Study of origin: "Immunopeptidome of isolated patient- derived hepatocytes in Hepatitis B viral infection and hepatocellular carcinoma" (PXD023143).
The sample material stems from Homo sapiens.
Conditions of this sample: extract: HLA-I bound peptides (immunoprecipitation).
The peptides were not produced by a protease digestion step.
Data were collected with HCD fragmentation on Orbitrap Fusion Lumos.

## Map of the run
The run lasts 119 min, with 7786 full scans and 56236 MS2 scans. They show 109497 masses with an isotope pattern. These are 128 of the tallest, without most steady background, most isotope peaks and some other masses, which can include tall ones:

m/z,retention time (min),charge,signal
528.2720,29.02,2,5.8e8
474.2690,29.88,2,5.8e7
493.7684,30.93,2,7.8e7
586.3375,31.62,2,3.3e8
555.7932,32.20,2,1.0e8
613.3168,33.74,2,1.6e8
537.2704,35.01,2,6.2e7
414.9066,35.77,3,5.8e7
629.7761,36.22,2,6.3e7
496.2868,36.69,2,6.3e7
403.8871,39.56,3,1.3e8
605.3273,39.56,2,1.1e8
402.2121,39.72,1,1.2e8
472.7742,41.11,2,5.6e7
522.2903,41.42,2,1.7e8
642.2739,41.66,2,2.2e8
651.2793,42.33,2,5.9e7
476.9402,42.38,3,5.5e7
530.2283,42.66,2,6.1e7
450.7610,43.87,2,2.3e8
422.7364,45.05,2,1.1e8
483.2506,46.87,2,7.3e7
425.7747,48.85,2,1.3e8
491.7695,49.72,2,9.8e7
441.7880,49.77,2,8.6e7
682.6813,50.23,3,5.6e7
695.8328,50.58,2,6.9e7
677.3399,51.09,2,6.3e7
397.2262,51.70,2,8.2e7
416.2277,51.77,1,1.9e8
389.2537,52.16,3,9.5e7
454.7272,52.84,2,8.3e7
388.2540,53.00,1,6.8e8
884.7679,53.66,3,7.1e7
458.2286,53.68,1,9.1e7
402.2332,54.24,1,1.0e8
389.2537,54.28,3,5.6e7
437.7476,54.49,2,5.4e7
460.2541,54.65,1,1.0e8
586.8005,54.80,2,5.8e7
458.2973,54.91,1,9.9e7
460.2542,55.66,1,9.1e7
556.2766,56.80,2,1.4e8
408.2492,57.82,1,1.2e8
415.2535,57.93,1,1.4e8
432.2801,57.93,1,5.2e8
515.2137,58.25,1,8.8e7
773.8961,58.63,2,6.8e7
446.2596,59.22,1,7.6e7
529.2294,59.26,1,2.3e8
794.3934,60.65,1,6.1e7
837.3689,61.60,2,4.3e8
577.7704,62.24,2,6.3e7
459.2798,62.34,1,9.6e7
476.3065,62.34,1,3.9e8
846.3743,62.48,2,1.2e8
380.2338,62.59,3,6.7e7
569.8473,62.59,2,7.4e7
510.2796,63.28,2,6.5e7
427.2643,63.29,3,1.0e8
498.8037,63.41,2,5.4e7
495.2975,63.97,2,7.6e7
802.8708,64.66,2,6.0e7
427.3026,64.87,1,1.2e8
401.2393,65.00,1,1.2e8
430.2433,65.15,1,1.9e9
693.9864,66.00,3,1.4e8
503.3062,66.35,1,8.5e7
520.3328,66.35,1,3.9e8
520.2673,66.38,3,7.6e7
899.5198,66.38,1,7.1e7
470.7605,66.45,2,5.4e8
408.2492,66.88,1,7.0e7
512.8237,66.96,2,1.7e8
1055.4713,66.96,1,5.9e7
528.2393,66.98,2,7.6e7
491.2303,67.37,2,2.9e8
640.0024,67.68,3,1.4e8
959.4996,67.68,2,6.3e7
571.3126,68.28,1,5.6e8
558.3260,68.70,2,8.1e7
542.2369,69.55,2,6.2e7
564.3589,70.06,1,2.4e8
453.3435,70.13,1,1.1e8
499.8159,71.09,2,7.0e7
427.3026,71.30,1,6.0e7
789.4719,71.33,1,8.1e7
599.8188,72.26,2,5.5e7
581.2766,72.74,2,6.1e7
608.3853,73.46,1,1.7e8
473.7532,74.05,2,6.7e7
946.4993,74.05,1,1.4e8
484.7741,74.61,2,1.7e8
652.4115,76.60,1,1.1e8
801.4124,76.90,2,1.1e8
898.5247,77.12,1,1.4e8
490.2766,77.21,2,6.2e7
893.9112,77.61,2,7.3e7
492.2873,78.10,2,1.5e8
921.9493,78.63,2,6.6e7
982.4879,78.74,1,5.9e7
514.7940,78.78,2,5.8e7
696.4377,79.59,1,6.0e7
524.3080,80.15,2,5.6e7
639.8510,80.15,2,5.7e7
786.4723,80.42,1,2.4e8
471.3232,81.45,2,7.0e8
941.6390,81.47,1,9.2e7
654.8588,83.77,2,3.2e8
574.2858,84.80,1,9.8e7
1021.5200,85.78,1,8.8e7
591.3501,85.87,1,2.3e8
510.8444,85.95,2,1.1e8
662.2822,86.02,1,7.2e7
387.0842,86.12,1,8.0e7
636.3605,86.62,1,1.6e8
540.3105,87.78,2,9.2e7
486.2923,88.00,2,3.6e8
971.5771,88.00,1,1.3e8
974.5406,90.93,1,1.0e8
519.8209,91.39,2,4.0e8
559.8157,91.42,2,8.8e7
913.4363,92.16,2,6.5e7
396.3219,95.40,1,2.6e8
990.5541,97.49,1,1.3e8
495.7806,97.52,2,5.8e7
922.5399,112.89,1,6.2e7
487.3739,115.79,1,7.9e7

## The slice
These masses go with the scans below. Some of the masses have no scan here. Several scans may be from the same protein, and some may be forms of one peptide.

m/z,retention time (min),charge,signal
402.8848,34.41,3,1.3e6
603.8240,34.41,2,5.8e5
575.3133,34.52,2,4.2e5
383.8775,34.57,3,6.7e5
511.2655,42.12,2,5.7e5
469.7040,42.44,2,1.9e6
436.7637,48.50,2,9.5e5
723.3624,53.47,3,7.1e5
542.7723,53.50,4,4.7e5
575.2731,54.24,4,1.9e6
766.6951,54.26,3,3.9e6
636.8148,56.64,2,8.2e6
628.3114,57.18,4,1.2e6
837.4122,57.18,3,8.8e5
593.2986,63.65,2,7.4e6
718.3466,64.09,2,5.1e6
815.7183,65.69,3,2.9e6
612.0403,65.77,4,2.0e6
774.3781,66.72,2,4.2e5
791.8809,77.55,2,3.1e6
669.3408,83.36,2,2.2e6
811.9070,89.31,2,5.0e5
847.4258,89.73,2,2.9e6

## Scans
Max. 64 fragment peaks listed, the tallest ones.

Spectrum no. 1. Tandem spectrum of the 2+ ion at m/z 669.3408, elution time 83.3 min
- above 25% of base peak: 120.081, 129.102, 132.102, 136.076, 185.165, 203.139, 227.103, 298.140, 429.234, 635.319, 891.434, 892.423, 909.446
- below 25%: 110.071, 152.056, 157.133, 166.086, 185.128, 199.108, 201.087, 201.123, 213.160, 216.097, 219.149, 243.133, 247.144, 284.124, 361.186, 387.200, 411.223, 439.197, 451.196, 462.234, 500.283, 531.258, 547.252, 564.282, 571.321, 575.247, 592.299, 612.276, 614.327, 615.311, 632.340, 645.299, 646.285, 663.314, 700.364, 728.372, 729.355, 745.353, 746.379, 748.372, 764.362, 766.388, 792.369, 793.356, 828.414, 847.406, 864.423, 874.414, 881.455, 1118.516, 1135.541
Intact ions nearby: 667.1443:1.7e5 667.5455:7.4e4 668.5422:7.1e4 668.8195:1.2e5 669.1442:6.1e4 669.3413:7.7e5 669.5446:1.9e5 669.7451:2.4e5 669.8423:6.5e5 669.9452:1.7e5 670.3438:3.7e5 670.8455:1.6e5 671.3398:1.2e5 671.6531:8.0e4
Match: VFNTGLGGYPEAI, probability 0.99
Source protein: Carbamoyl-phosphate synthase [ammonia], mitochondrial (CPS1, P31327)
Peak annotations: 120.081 -> Imm-F | 132.102 -> y(1) | 136.076 -> Imm-Y | 185.128 -> y(2)-H2O | 199.108 -> int(PE-CO) | 201.087 -> int(EA) | 203.139 -> y(2) | 216.097 -> int(NT) | 219.149 -> a(2) | 227.103 -> int(PE) | 247.144 -> b(2) | 298.140 -> int(PEA) | 361.186 -> b(3) | 411.223 -> y(4)-H2O | 429.234 -> y(4) | 462.234 -> b(4) | 592.299 -> y(5) | 614.327 -> b(6)-H2O | 615.311 -> b(6)-NH3 | 632.340 -> b(6) | 728.372 -> b(8)-H2O | 729.355 -> b(8)-NH3 | 746.379 -> b(8) | 881.455 -> a(9) | 891.434 -> b(9)-H2O | 892.423 -> b(9)-NH3 | 909.446 -> b(9) | 1118.516 -> b(11)-NH3 | 1135.541 -> b(11)

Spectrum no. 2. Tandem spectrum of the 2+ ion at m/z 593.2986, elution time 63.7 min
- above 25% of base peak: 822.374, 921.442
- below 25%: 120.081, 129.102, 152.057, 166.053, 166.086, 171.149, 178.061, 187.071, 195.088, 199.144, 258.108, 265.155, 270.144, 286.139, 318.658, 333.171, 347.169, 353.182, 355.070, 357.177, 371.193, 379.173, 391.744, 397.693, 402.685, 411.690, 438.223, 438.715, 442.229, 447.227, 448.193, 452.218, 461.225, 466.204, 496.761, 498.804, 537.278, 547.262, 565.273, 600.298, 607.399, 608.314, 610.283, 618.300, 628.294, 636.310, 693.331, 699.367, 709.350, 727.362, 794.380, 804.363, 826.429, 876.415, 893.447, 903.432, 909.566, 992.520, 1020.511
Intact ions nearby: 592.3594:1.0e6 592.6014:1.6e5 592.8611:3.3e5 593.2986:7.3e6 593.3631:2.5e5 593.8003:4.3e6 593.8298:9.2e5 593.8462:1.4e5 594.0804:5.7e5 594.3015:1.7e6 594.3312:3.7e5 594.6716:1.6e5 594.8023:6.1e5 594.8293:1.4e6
Match: GHPSSVAGEVVF, probability 0.99
Source protein: Carbamoyl-phosphate synthase [ammonia], mitochondrial (CPS1, P31327)
Peak annotations: 120.081 -> Imm-F | 166.086 -> y(1) | 171.149 -> int(VV-CO) | 187.071 -> int(GE) | 195.088 -> b(2) | 199.144 -> int(VV) | 258.108 -> int(AGE) | 265.155 -> y(2) | 286.139 -> int(GEV) | 318.658 -> b(7)++ | 347.169 -> b(8)++ | 357.177 -> int(VAGE) | 371.193 -> int(PSSV) | 379.173 -> b(4) | 402.685 -> b(9)-H2O++ | 411.690 -> b(9)++ | 442.229 -> int(PSSVA) | 448.193 -> b(5)-H2O | 452.218 -> b(10)-H2O++ | 461.225 -> b(10)++ | 466.204 -> b(5) | 537.278 -> a(6) | 547.262 -> b(6)-H2O | 565.273 -> b(6) | 608.314 -> a(7) | 618.300 -> b(7)-H2O | 636.310 -> b(7) | 693.331 -> b(8) | 794.380 -> a(9) | 804.363 -> b(9)-H2O | 822.374 -> b(9) | 893.447 -> a(10) | 903.432 -> b(10)-H2O | 921.442 -> b(10) | 992.520 -> a(11) | 1020.511 -> b(11)

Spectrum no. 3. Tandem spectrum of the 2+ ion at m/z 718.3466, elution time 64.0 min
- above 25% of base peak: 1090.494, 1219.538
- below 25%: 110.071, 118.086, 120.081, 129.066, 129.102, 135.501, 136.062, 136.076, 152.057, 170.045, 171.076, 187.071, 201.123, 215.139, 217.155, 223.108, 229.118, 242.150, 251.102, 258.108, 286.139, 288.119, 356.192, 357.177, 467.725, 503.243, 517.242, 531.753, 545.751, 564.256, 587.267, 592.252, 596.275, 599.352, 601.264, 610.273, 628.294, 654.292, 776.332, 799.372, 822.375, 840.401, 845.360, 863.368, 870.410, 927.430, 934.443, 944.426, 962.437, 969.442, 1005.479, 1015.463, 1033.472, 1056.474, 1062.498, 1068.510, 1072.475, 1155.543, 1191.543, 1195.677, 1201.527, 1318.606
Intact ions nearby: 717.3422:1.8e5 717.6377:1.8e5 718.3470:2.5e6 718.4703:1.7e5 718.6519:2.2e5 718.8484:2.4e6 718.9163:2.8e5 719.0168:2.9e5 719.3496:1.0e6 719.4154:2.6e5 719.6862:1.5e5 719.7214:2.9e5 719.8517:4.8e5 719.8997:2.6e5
Match: YSFGHPSSVAGEVV, probability 0.99
Source protein: Carbamoyl-phosphate synthase [ammonia], mitochondrial (CPS1, P31327)
Peak annotations: 110.071 -> Imm-H | 118.086 -> y(1) | 120.081 -> Imm-F | 129.066 -> int(AG) | 136.076 -> Imm-Y | 187.071 -> int(GE) | 201.123 -> int(EV-CO) | 217.155 -> y(2) | 223.108 -> a(2) | 229.118 -> int(EV) | 251.102 -> b(2) | 258.108 -> int(AGE) | 286.139 -> int(GEV) | 357.177 -> int(VAGE) | 517.242 -> b(10)++ | 545.751 -> b(11)++ | 564.256 -> a(5) | 592.252 -> b(5) | 601.264 -> b(12)-H2O++ | 610.273 -> b(12)++ | 776.332 -> b(7) | 845.360 -> b(8)-H2O | 863.368 -> b(8) | 934.443 -> a(9) | 944.426 -> b(9)-H2O | 962.437 -> b(9) | 1005.479 -> a(10) | 1015.463 -> b(10)-H2O | 1033.472 -> b(10) | 1062.498 -> a(11) | 1072.475 -> b(11)-H2O | 1090.494 -> b(11) | 1191.543 -> a(12) | 1201.527 -> b(12)-H2O | 1219.538 -> b(12) | 1318.606 -> b(13)

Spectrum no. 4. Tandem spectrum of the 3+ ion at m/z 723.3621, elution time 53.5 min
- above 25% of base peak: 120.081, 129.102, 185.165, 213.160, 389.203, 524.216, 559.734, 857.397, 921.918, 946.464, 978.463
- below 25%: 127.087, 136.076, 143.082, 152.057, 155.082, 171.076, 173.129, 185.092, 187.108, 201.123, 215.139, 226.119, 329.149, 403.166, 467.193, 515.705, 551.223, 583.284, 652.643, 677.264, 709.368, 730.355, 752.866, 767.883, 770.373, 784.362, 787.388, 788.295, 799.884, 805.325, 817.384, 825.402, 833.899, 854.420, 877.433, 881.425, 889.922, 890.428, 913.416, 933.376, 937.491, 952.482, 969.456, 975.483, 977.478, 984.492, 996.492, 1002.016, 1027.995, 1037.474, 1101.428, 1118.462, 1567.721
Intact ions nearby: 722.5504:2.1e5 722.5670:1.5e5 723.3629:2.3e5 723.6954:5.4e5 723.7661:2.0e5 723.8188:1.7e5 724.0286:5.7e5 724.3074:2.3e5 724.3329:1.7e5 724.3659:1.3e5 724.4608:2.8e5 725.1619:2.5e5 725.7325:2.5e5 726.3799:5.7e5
Match: IVLEDGTKM[Oxidation]KGYSFGHPSSV, probability 0.99
Source protein: Carbamoyl-phosphate synthase [ammonia], mitochondrial (CPS1, P31327)
Peak annotations: 120.081 -> Imm-F | 136.076 -> Imm-Y | 185.092 -> int(PS) | 185.165 -> a(2) | 187.108 -> y(2)-H2O | 213.160 -> b(2) | 389.203 -> y(4) | 583.284 -> y(6) | 652.643 -> y(18)+++ | 730.355 -> y(7) | 767.883 -> y(15)-CH4SO++ | 799.884 -> y(15)++ | 817.384 -> y(8) | 825.402 -> y(16)-CH4SO++ | 857.397 -> y(16)++ | 889.922 -> y(17)-CH4SO++ | 890.428 -> y(17)-CH4SO++ M+1 | 921.918 -> y(17)++ | 946.464 -> y(18)-CH4SO++ | 969.456 -> y(18)-H2O++ | 978.463 -> y(18)++ | 1027.995 -> y(19)++ | 1037.474 -> y(10)

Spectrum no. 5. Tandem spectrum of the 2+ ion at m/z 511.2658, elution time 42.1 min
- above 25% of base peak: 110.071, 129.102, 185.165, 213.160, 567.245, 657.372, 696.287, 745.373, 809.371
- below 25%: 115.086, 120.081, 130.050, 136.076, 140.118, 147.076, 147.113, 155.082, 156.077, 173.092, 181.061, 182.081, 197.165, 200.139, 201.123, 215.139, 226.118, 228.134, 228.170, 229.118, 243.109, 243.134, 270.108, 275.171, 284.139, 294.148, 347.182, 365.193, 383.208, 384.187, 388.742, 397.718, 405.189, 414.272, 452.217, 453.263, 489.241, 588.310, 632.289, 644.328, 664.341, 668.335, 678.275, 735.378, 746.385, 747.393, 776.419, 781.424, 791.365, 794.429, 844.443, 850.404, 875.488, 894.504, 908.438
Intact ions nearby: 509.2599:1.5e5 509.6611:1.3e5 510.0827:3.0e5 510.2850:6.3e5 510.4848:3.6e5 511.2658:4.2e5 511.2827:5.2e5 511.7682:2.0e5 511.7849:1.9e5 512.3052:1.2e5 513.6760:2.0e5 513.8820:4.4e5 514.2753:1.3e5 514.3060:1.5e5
Match: IVLEDGTKM[Oxidation], probability 0.99
Source protein: Carbamoyl-phosphate synthase [ammonia], mitochondrial (CPS1, P31327)
Peak annotations: 185.165 -> a(2) | 213.160 -> b(2) | 294.148 -> y(2) | 405.189 -> y(7)++ | 452.217 -> y(4) | 567.245 -> y(5) | 632.289 -> y(6)-CH4SO | 678.275 -> y(6)-H2O | 696.287 -> y(6) | 745.373 -> y(7)-CH4SO | 791.365 -> y(7)-H2O | 809.371 -> y(7) | 844.443 -> y(8)-CH4SO | 908.438 -> y(8)
Likely co-fragmented peptide: KLIGQVHEV (2+), giving 384.187 -> y(3) | 668.335 -> y(6) | 781.424 -> y(7) | 894.504 -> y(8)

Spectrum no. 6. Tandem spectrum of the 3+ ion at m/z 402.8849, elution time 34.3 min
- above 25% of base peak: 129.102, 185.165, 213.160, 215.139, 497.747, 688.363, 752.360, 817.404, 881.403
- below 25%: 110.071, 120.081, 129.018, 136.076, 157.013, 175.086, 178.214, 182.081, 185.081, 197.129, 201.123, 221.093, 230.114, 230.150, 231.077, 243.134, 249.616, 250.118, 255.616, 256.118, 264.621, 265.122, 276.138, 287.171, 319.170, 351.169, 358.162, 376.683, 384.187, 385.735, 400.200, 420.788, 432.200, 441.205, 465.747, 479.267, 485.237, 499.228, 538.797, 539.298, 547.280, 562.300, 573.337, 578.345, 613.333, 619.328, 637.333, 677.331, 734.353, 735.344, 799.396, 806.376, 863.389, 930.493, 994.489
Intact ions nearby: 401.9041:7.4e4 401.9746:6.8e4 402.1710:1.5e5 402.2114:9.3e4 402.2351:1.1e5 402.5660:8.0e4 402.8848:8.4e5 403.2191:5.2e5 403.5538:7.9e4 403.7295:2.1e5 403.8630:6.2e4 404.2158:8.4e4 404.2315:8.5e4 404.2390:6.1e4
Relative to scan 5, this peptide measures about 185.12 Da heavier. Shared peaks include scan 5's b(2). Shifted by that mass: scan 5's y(2) to 479.267 (y(4) here), y(4) to 637.333 (y(6) here), y(5) to 752.360 (y(7) here), y(6) to 881.403 (y(8) here), y(7) to 994.489 (y(9) here).
Match: IVLEDGTKM[Oxidation]KG, probability 0.99
Source protein: Carbamoyl-phosphate synthase [ammonia], mitochondrial (CPS1, P31327)
Peak annotations: 185.165 -> a(2) | 213.160 -> b(2) | 215.139 -> int(LE-CO) | 230.150 -> int(TK) | 243.134 -> int(LE) | 276.138 -> int(KM[Oxidation]) | 287.171 -> y(3)-CH4SO | 319.170 -> y(6)++ | 351.169 -> y(3) | 358.162 -> int(LED) | 376.683 -> y(7)++ | 432.200 -> y(8)-H2O++ | 441.205 -> y(8)++ | 465.747 -> y(9)-CH4SO++ | 479.267 -> y(4) | 497.747 -> y(9)++ | 547.280 -> y(10)++ | 562.300 -> y(5)-H2O | 573.337 -> y(6)-CH4SO | 619.328 -> y(6)-H2O | 637.333 -> y(6) | 688.363 -> y(7)-CH4SO | 734.353 -> y(7)-H2O | 752.360 -> y(7) | 817.404 -> y(8)-CH4SO | 863.389 -> y(8)-H2O | 881.403 -> y(8) | 930.493 -> y(9)-CH4SO | 994.489 -> y(9)

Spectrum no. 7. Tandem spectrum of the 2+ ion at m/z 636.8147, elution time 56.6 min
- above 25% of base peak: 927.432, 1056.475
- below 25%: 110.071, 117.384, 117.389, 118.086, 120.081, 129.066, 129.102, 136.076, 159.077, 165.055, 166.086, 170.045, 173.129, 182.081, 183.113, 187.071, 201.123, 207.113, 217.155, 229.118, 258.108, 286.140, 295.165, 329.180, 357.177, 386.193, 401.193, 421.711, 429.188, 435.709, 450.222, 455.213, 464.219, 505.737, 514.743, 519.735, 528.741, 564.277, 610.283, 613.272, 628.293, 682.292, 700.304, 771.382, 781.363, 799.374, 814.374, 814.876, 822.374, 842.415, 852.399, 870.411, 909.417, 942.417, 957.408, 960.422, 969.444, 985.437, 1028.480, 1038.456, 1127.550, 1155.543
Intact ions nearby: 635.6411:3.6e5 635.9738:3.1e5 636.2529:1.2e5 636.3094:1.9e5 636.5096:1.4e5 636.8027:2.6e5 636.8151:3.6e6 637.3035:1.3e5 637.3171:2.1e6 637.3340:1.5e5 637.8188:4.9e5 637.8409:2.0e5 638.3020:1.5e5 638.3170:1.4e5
Against scan 3, this peptide measures about 163.06 Da lighter. Recurring here: scan 3's y(1) and y(2). Shifted by that mass: that scan's b(5) to 429.188 (b(4) here), b(7) to 613.272 (b(6) here), b(8) to 700.304 (b(7) here), b(9) to 799.374 (b(8) here), b(10) to 870.411 (b(9) here).
Match: SFGHPSSVAGEVV, probability 0.99
Source protein: Carbamoyl-phosphate synthase [ammonia], mitochondrial (CPS1, P31327)
Peak annotations: 110.071 -> Imm-H | 118.086 -> y(1) | 120.081 -> Imm-F | 129.066 -> int(AG) | 159.077 -> int(GE-CO) | 187.071 -> int(GE) | 201.123 -> int(EV-CO) | 207.113 -> a(2) | 217.155 -> y(2) | 229.118 -> int(EV) | 258.108 -> int(AGE) | 286.140 -> int(GEV) | 357.177 -> int(VAGE) | 401.193 -> a(4) | 429.188 -> b(4) | 435.709 -> b(9)++ | 455.213 -> b(10)-H2O++ | 464.219 -> b(10)++ | 519.735 -> b(11)-H2O++ | 528.741 -> b(11)++ | 613.272 -> b(6) | 682.292 -> b(7)-H2O | 700.304 -> b(7) | 771.382 -> a(8) | 781.363 -> b(8)-H2O | 799.374 -> b(8) | 842.415 -> a(9) | 852.399 -> b(9)-H2O | 870.411 -> b(9) | 909.417 -> b(10)-H2O | 927.432 -> b(10) | 1028.480 -> a(11) | 1038.456 -> b(11)-H2O | 1056.475 -> b(11) | 1127.550 -> a(12) | 1155.543 -> b(12)

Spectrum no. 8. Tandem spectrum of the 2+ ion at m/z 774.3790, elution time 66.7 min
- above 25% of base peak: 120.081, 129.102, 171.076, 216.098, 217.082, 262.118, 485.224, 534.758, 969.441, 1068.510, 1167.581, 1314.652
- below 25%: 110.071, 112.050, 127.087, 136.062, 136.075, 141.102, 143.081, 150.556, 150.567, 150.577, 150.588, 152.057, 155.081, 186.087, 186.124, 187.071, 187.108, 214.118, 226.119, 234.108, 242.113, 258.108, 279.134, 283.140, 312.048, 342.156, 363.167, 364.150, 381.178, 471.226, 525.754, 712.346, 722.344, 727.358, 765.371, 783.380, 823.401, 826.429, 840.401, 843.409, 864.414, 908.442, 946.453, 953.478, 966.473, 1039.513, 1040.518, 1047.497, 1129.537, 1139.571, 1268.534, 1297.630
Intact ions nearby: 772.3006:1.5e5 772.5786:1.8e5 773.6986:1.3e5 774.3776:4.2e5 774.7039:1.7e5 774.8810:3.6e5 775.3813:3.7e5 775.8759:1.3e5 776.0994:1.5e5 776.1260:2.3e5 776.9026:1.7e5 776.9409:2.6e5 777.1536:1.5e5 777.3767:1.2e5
Match: FGHPSSVAGEVVFNT, probability 0.99
Source protein: Carbamoyl-phosphate synthase [ammonia], mitochondrial (CPS1, P31327)
Peak annotations: 110.071 -> Imm-H | 120.081 -> Imm-F | 187.071 -> int(GE) | 187.108 -> int(SV) | 216.098 -> y(2)-H2O | 217.082 -> y(2)-NH3 | 234.108 -> y(2) | 258.108 -> int(AGE) | 262.118 -> int(FN) | 342.156 -> b(3) | 363.167 -> y(3)-H2O | 364.150 -> y(3)-NH3 | 381.178 -> y(3) | 485.224 -> b(10)++ | 525.754 -> b(11)-H2O++ | 534.758 -> b(11)++ | 712.346 -> b(7) | 765.371 -> y(7) | 783.380 -> b(8) | 840.401 -> b(9) | 969.441 -> b(10) | 1040.518 -> a(11) | 1068.510 -> b(11) | 1167.581 -> b(12) | 1314.652 -> b(13)

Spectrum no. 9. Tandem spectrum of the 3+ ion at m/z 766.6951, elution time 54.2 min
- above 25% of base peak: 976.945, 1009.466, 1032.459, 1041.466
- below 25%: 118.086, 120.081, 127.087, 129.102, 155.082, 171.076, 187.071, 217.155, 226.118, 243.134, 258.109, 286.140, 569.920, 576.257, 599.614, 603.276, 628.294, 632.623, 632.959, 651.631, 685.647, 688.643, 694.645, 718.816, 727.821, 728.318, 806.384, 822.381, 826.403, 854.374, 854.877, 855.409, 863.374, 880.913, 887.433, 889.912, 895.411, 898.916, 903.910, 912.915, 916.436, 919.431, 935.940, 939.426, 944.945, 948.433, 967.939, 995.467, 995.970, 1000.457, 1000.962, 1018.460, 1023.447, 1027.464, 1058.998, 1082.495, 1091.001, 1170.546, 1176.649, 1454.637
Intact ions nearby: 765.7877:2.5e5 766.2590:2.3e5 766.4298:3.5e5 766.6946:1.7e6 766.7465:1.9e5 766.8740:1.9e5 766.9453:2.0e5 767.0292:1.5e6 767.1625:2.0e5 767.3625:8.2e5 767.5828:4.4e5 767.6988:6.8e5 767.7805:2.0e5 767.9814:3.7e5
Relative to scan 3, the neutral mass is about 862.38 Da heavier. Shared peaks include scan 3's y(1) and y(2). Shifted by that mass, divided by the ion's charge: scan 3's b(5) to 1454.637 (b(13) here), b(10)++ to 948.433 (b(18)++ here), b(11)++ to 976.945 (b(19)++ here), b(12)++ to 1041.466 (b(20)++ here).
Match: EDGTKM[Oxidation]KGYSFGHPSSVAGEVV, probability 0.90
Source protein: Carbamoyl-phosphate synthase [ammonia], mitochondrial (CPS1, P31327)
Peak annotations: 118.086 -> y(1) | 120.081 -> Imm-F | 187.071 -> int(GE) | 217.155 -> y(2) | 258.109 -> int(AGE) | 286.140 -> int(GEV) | 718.816 -> b(13)-H2O++ | 727.821 -> b(13)++ | 728.318 -> b(13)++ M+1 | 854.374 -> b(16)-H2O++ | 854.877 -> b(16)-H2O++ M+1 | 863.374 -> b(16)++ | 903.910 -> b(17)-H2O++ | 912.915 -> b(17)++ | 939.426 -> b(18)-H2O++ | 948.433 -> b(18)++ | 967.939 -> b(19)-H2O++ | 976.945 -> b(19)++ | 1032.459 -> b(20)-H2O++ | 1041.466 -> b(20)++ | 1082.495 -> b(21)-NH3++ | 1091.001 -> b(21)++ | 1454.637 -> b(13)

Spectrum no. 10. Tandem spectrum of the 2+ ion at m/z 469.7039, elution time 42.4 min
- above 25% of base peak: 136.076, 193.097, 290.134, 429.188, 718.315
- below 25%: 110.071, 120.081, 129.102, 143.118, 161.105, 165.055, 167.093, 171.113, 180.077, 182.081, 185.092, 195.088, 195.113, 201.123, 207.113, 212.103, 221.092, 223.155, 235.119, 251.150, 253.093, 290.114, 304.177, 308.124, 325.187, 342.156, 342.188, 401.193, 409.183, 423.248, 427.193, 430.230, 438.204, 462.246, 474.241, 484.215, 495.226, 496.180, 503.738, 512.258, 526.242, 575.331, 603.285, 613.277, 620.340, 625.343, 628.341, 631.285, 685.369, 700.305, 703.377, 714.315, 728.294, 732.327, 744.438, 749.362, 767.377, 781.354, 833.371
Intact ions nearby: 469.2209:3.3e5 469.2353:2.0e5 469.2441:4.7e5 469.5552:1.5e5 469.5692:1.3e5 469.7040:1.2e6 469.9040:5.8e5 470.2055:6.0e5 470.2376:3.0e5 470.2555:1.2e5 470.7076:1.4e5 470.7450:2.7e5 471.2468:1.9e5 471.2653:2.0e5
Match: GYSFGHPSS, probability 0.99
Source protein: Carbamoyl-phosphate synthase [ammonia], mitochondrial (CPS1, P31327)
Peak annotations: 110.071 -> Imm-H | 120.081 -> Imm-F | 136.076 -> Imm-Y | 167.093 -> int(GH-CO) | 185.092 -> int(PS) | 193.097 -> a(2) | 195.088 -> int(GH) | 221.092 -> b(2) | 235.119 -> int(HP) | 290.114 -> b(3)-H2O | 290.134 -> y(3) | 308.124 -> b(3) | 342.156 -> int(FGH) | 409.183 -> y(4)-H2O | 427.193 -> y(4) | 429.188 -> int(SFGH) | 484.215 -> y(5) | 613.277 -> y(6)-H2O | 631.285 -> y(6) | 700.305 -> y(7)-H2O | 718.315 -> y(7)

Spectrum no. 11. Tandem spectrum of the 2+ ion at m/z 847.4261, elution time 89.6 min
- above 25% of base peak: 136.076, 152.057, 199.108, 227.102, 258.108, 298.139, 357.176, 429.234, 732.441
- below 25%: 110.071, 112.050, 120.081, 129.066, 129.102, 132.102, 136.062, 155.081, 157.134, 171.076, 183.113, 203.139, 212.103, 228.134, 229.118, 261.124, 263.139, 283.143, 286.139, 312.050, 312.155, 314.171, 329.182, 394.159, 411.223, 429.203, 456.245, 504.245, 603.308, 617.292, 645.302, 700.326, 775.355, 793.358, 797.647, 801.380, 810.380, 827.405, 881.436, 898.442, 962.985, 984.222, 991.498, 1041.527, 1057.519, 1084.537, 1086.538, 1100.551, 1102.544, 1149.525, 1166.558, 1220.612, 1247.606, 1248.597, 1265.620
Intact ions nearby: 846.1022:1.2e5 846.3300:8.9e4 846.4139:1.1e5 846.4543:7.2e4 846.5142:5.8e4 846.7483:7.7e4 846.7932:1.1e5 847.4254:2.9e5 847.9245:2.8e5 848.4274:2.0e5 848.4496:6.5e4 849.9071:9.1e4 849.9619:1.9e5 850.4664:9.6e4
Against scan 1, this peptide measures about 356.17 Da heavier. Shared peaks include that scan's y(1), y(2) and y(4). Moved by the same mass: scan 1's b(2) to 603.308 (b(6) here), b(8) to 1102.544 (b(12) here), b(9) to 1265.620 (b(13) here).
Match: AGEVVFNTGLGGYPEAI, probability 0.99
Source protein: Carbamoyl-phosphate synthase [ammonia], mitochondrial (CPS1, P31327)
Peak annotations: 120.081 -> Imm-F | 129.066 -> b(2) | 132.102 -> y(1) | 136.076 -> Imm-Y | 203.139 -> y(2) | 228.134 -> int(GLG) | 258.108 -> b(3) | 286.139 -> int(GEV) | 298.139 -> int(PEA) | 314.171 -> y(3)-H2O | 329.182 -> a(4) | 357.176 -> b(4) | 411.223 -> y(4)-H2O | 429.234 -> y(4) | 456.245 -> b(5) | 603.308 -> b(6) | 700.326 -> b(7)-NH3 | 801.380 -> b(8)-NH3 | 1084.537 -> b(12)-H2O | 1102.544 -> b(12) | 1247.606 -> b(13)-H2O | 1248.597 -> b(13)-NH3 | 1265.620 -> b(13)

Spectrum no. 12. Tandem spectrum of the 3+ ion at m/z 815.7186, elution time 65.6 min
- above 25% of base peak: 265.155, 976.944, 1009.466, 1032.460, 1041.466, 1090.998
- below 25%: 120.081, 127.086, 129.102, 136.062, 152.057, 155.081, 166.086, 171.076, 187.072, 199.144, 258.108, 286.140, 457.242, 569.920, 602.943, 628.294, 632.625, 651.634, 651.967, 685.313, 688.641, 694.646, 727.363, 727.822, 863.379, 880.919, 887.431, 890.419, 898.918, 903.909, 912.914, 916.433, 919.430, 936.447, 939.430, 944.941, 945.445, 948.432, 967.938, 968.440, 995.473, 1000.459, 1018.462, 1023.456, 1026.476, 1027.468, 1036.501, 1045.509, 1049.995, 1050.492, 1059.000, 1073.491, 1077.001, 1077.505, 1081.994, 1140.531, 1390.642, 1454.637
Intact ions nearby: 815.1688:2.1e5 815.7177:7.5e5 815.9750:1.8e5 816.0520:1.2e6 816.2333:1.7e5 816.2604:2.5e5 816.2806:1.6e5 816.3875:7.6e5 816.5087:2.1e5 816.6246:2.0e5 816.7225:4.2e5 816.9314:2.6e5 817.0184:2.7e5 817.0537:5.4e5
Compared with scan 9, this peptide measures about 147.07 Da heavier. Shared peaks include scan 9's b(13), b(13)++, b(17)++, b(18)++, b(19)++, b(20)++ and b(21)++. Shifted by that mass: scan 9's y(1) to 265.155 (y(2) here).
Match: EDGTKM[Oxidation]KGYSFGHPSSVAGEVVF, probability 0.90
Source protein: Carbamoyl-phosphate synthase [ammonia], mitochondrial (CPS1, P31327)
Peak annotations: 120.081 -> Imm-F | 166.086 -> y(1) | 187.072 -> int(GE) | 199.144 -> int(VV) | 258.108 -> int(AGE) | 265.155 -> y(2) | 286.140 -> int(GEV) | 727.822 -> b(13)++ | 903.909 -> b(17)-H2O++ | 912.914 -> b(17)++ | 939.430 -> b(18)-H2O++ | 948.432 -> b(18)++ | 967.938 -> b(19)-H2O++ | 968.440 -> b(19)-NH3++ | 976.944 -> b(19)++ | 1032.460 -> b(20)-H2O++ | 1041.466 -> b(20)++ | 1081.994 -> b(21)-H2O++ | 1090.998 -> b(21)++ | 1140.531 -> b(22)++ | 1390.642 -> b(13)-CH4SO | 1454.637 -> b(13)

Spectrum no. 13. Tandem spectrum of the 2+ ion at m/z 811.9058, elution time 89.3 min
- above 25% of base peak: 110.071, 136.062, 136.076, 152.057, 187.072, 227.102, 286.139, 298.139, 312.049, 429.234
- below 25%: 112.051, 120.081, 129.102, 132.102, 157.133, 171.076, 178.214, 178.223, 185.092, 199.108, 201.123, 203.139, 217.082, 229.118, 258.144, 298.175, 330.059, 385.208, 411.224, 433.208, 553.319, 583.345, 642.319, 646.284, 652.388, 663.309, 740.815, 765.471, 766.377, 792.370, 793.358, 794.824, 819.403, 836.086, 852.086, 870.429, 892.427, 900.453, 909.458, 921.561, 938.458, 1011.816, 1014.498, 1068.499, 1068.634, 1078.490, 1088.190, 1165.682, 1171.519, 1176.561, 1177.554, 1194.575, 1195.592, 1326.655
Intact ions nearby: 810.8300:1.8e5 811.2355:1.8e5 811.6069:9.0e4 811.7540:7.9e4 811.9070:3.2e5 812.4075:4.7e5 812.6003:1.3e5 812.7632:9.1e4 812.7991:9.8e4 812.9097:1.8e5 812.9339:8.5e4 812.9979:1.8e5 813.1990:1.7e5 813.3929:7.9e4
Compared with scan 11, the neutral mass is about 71.04 Da lighter. Recurring here: scan 11's y(1), y(2) and y(4). Shifted by that mass: scan 11's b(3) to 187.072 (b(2) here), b(4) to 286.139 (b(3) here), b(5) to 385.208 (b(4) here), b(13) to 1194.575 (b(12) here).
Match: GEVVFNTGLGGYPEAI, probability 0.90
Source protein: Carbamoyl-phosphate synthase [ammonia], mitochondrial (CPS1, P31327)
Peak annotations: 120.081 -> Imm-F | 132.102 -> y(1) | 136.076 -> Imm-Y | 187.072 -> b(2) | 203.139 -> y(2) | 258.144 -> a(3) | 286.139 -> b(3) | 298.139 -> int(PEA) | 385.208 -> b(4) | 411.224 -> y(4)-H2O | 429.234 -> y(4) | 900.453 -> b(9)-NH3 | 1176.561 -> b(12)-H2O | 1177.554 -> b(12)-NH3 | 1194.575 -> b(12)

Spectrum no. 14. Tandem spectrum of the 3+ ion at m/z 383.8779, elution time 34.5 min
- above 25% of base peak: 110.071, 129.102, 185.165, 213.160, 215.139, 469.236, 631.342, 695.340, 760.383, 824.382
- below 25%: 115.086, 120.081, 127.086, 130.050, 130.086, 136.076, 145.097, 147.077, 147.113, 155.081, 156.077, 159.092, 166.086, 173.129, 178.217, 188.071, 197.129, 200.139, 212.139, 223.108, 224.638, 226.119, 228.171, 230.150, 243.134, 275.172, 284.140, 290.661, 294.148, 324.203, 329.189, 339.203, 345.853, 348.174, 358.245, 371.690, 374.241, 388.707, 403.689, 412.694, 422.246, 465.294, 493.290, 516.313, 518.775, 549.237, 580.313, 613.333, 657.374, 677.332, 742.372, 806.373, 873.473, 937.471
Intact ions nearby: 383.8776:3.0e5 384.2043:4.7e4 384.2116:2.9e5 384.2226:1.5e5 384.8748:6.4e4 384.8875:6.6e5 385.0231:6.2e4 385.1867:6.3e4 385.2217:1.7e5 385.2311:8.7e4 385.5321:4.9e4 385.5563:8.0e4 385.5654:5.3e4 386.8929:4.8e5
Relative to scan 6, the neutral mass is about 57.02 Da lighter. Recurring here: scan 6's b(2). Moved by the same mass, divided by the ion's charge: scan 6's y(3) to 294.148 (y(2) here), y(4) to 422.246 (y(3) here), y(6) to 580.313 (y(5) here), y(6)++ to 290.661 (y(5)++ here), y(7) to 695.340 (y(6) here).
Match: IVLEDGTKM[Oxidation]K, probability 0.99
Source protein: Carbamoyl-phosphate synthase [ammonia], mitochondrial (CPS1, P31327)
Peak annotations: 129.102 -> y(1)-H2O | 130.086 -> y(1)-NH3 | 147.113 -> y(1) | 185.165 -> a(2) | 213.160 -> b(2) | 230.150 -> y(2)-CH4SO | 290.661 -> y(5)++ | 294.148 -> y(2) | 348.174 -> y(6)++ | 358.245 -> y(3)-CH4SO | 403.689 -> y(7)-H2O++ | 412.694 -> y(7)++ | 422.246 -> y(3) | 469.236 -> y(8)++ | 516.313 -> y(5)-CH4SO | 518.775 -> y(9)++ | 580.313 -> y(5) | 631.342 -> y(6)-CH4SO | 677.332 -> y(6)-H2O | 695.340 -> y(6) | 760.383 -> y(7)-CH4SO | 806.373 -> y(7)-H2O | 824.382 -> y(7) | 873.473 -> y(8)-CH4SO | 937.471 -> y(8)

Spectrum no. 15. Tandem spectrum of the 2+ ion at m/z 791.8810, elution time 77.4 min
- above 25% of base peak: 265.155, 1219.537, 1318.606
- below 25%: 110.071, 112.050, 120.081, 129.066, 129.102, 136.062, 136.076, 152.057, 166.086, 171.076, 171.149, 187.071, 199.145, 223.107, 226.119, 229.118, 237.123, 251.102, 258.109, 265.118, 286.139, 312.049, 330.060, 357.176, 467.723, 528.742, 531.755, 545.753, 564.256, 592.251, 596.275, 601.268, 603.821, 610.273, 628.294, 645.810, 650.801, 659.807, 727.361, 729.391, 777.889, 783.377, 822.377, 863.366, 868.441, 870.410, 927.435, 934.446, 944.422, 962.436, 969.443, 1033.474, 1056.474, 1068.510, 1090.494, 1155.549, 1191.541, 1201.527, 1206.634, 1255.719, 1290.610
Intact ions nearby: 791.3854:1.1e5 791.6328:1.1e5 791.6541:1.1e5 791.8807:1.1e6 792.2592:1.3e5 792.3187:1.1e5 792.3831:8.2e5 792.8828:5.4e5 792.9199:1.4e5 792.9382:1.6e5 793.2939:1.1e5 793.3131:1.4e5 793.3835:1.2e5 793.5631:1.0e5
Against scan 3, this peptide measures about 147.07 Da heavier. Shared peaks include that scan's b(8), b(9), b(10), b(11), b(11)++, b(12), b(12)++ and b(13). Shifted by that mass: that scan's y(1) to 265.155 (y(2) here).
Match: YSFGHPSSVAGEVVF, probability 0.99
Source protein: Carbamoyl-phosphate synthase [ammonia], mitochondrial (CPS1, P31327)
Peak annotations: 110.071 -> Imm-H | 120.081 -> Imm-F | 129.066 -> int(AG) | 136.076 -> Imm-Y | 166.086 -> y(1) | 171.149 -> int(VV-CO) | 187.071 -> int(GE) | 199.145 -> int(VV) | 223.107 -> a(2) | 229.118 -> int(EV) | 251.102 -> b(2) | 258.109 -> int(AGE) | 265.155 -> y(2) | 286.139 -> int(GEV) | 357.176 -> int(VAGE) | 545.753 -> b(11)++ | 564.256 -> a(5) | 592.251 -> b(5) | 601.268 -> b(12)-H2O++ | 610.273 -> b(12)++ | 650.801 -> b(13)-H2O++ | 659.807 -> b(13)++ | 863.366 -> b(8) | 934.446 -> a(9) | 944.422 -> b(9)-H2O | 962.436 -> b(9) | 1033.474 -> b(10) | 1090.494 -> b(11) | 1191.541 -> a(12) | 1201.527 -> b(12)-H2O | 1219.537 -> b(12) | 1290.610 -> a(13) | 1318.606 -> b(13)

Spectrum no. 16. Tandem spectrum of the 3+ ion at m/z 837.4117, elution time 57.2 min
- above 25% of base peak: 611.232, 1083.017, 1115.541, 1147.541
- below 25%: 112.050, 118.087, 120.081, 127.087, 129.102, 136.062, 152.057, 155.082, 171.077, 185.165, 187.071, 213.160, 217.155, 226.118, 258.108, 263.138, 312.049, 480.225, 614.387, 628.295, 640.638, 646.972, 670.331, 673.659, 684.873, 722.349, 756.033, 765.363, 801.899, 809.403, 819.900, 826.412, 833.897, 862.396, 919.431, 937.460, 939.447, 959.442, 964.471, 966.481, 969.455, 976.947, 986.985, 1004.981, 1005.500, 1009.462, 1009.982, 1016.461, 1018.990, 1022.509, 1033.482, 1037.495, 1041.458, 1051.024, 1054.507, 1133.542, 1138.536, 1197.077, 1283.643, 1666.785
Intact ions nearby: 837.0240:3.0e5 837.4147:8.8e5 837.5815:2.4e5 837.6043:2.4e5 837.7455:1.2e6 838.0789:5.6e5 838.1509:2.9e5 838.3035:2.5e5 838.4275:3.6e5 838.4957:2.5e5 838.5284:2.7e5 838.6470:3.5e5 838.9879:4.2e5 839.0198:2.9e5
Compared with scan 9, the neutral mass is about 212.15 Da heavier. The peaks in common include scan 9's y(1) and y(2). Moved by the same mass, divided by the ion's charge: scan 9's b(13) to 1666.785 (b(15) here), b(13)++ to 833.897 (b(15)++ here), b(16)++ to 969.455 (b(18)++ here), b(17)++ to 1018.990 (b(19)++ here), b(18)++ to 1054.507 (b(20)++ here).
Match: VLEDGTKM[Oxidation]KGYSFGHPSSVAGEVV, probability 0.90
Source protein: Carbamoyl-phosphate synthase [ammonia], mitochondrial (CPS1, P31327)
Peak annotations: 118.087 -> y(1) | 120.081 -> Imm-F | 185.165 -> a(2) | 213.160 -> b(2) | 217.155 -> y(2) | 258.108 -> int(AGE) | 765.363 -> b(14)++ | 801.899 -> y(16)-H2O++ | 833.897 -> b(15)++ | 969.455 -> b(18)++ | 1009.982 -> b(19)-H2O++ | 1018.990 -> b(19)++ | 1054.507 -> b(20)++ | 1083.017 -> b(21)++ | 1138.536 -> b(22)-H2O++ | 1147.541 -> b(22)++ | 1197.077 -> b(23)++ | 1666.785 -> b(15)

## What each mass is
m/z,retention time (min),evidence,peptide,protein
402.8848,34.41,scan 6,IVLEDGTKM[Oxidation]KG,CPS1
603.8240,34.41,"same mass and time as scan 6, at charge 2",IVLEDGTKM[Oxidation]KG,CPS1
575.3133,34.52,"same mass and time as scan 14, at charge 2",IVLEDGTKM[Oxidation]K,CPS1
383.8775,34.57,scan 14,IVLEDGTKM[Oxidation]K,CPS1
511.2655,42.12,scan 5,IVLEDGTKM[Oxidation],CPS1
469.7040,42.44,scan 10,GYSFGHPSS,CPS1
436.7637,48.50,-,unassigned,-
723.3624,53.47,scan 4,IVLEDGTKM[Oxidation]KGYSFGHPSSV,CPS1
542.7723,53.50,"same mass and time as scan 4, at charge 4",IVLEDGTKM[Oxidation]KGYSFGHPSSV,CPS1
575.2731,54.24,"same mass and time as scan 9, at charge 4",EDGTKM[Oxidation]KGYSFGHPSSVAGEVV,CPS1
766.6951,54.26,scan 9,EDGTKM[Oxidation]KGYSFGHPSSVAGEVV,CPS1
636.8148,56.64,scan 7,SFGHPSSVAGEVV,CPS1
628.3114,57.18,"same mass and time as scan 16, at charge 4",VLEDGTKM[Oxidation]KGYSFGHPSSVAGEVV,CPS1
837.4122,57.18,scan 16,VLEDGTKM[Oxidation]KGYSFGHPSSVAGEVV,CPS1
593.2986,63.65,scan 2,GHPSSVAGEVVF,CPS1
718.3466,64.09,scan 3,YSFGHPSSVAGEVV,CPS1
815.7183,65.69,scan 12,EDGTKM[Oxidation]KGYSFGHPSSVAGEVVF,CPS1
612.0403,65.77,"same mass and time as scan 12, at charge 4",EDGTKM[Oxidation]KGYSFGHPSSVAGEVVF,CPS1
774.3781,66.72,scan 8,FGHPSSVAGEVVFNT,CPS1
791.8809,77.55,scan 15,YSFGHPSSVAGEVVF,CPS1
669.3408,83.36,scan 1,VFNTGLGGYPEAI,CPS1
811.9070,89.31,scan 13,GEVVFNTGLGGYPEAI,CPS1
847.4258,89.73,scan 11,AGEVVFNTGLGGYPEAI,CPS1

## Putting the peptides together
- Scans 1, 2, 3, 4, 5, 6, 7, 8, 9, 10, 11, 12, 13, 14, 15 and 16: 16 peptides of Carbamoyl-phosphate synthase [ammonia], mitochondrial (CPS1, P31327). These scans cover residues 48-84 of its 1500 residues.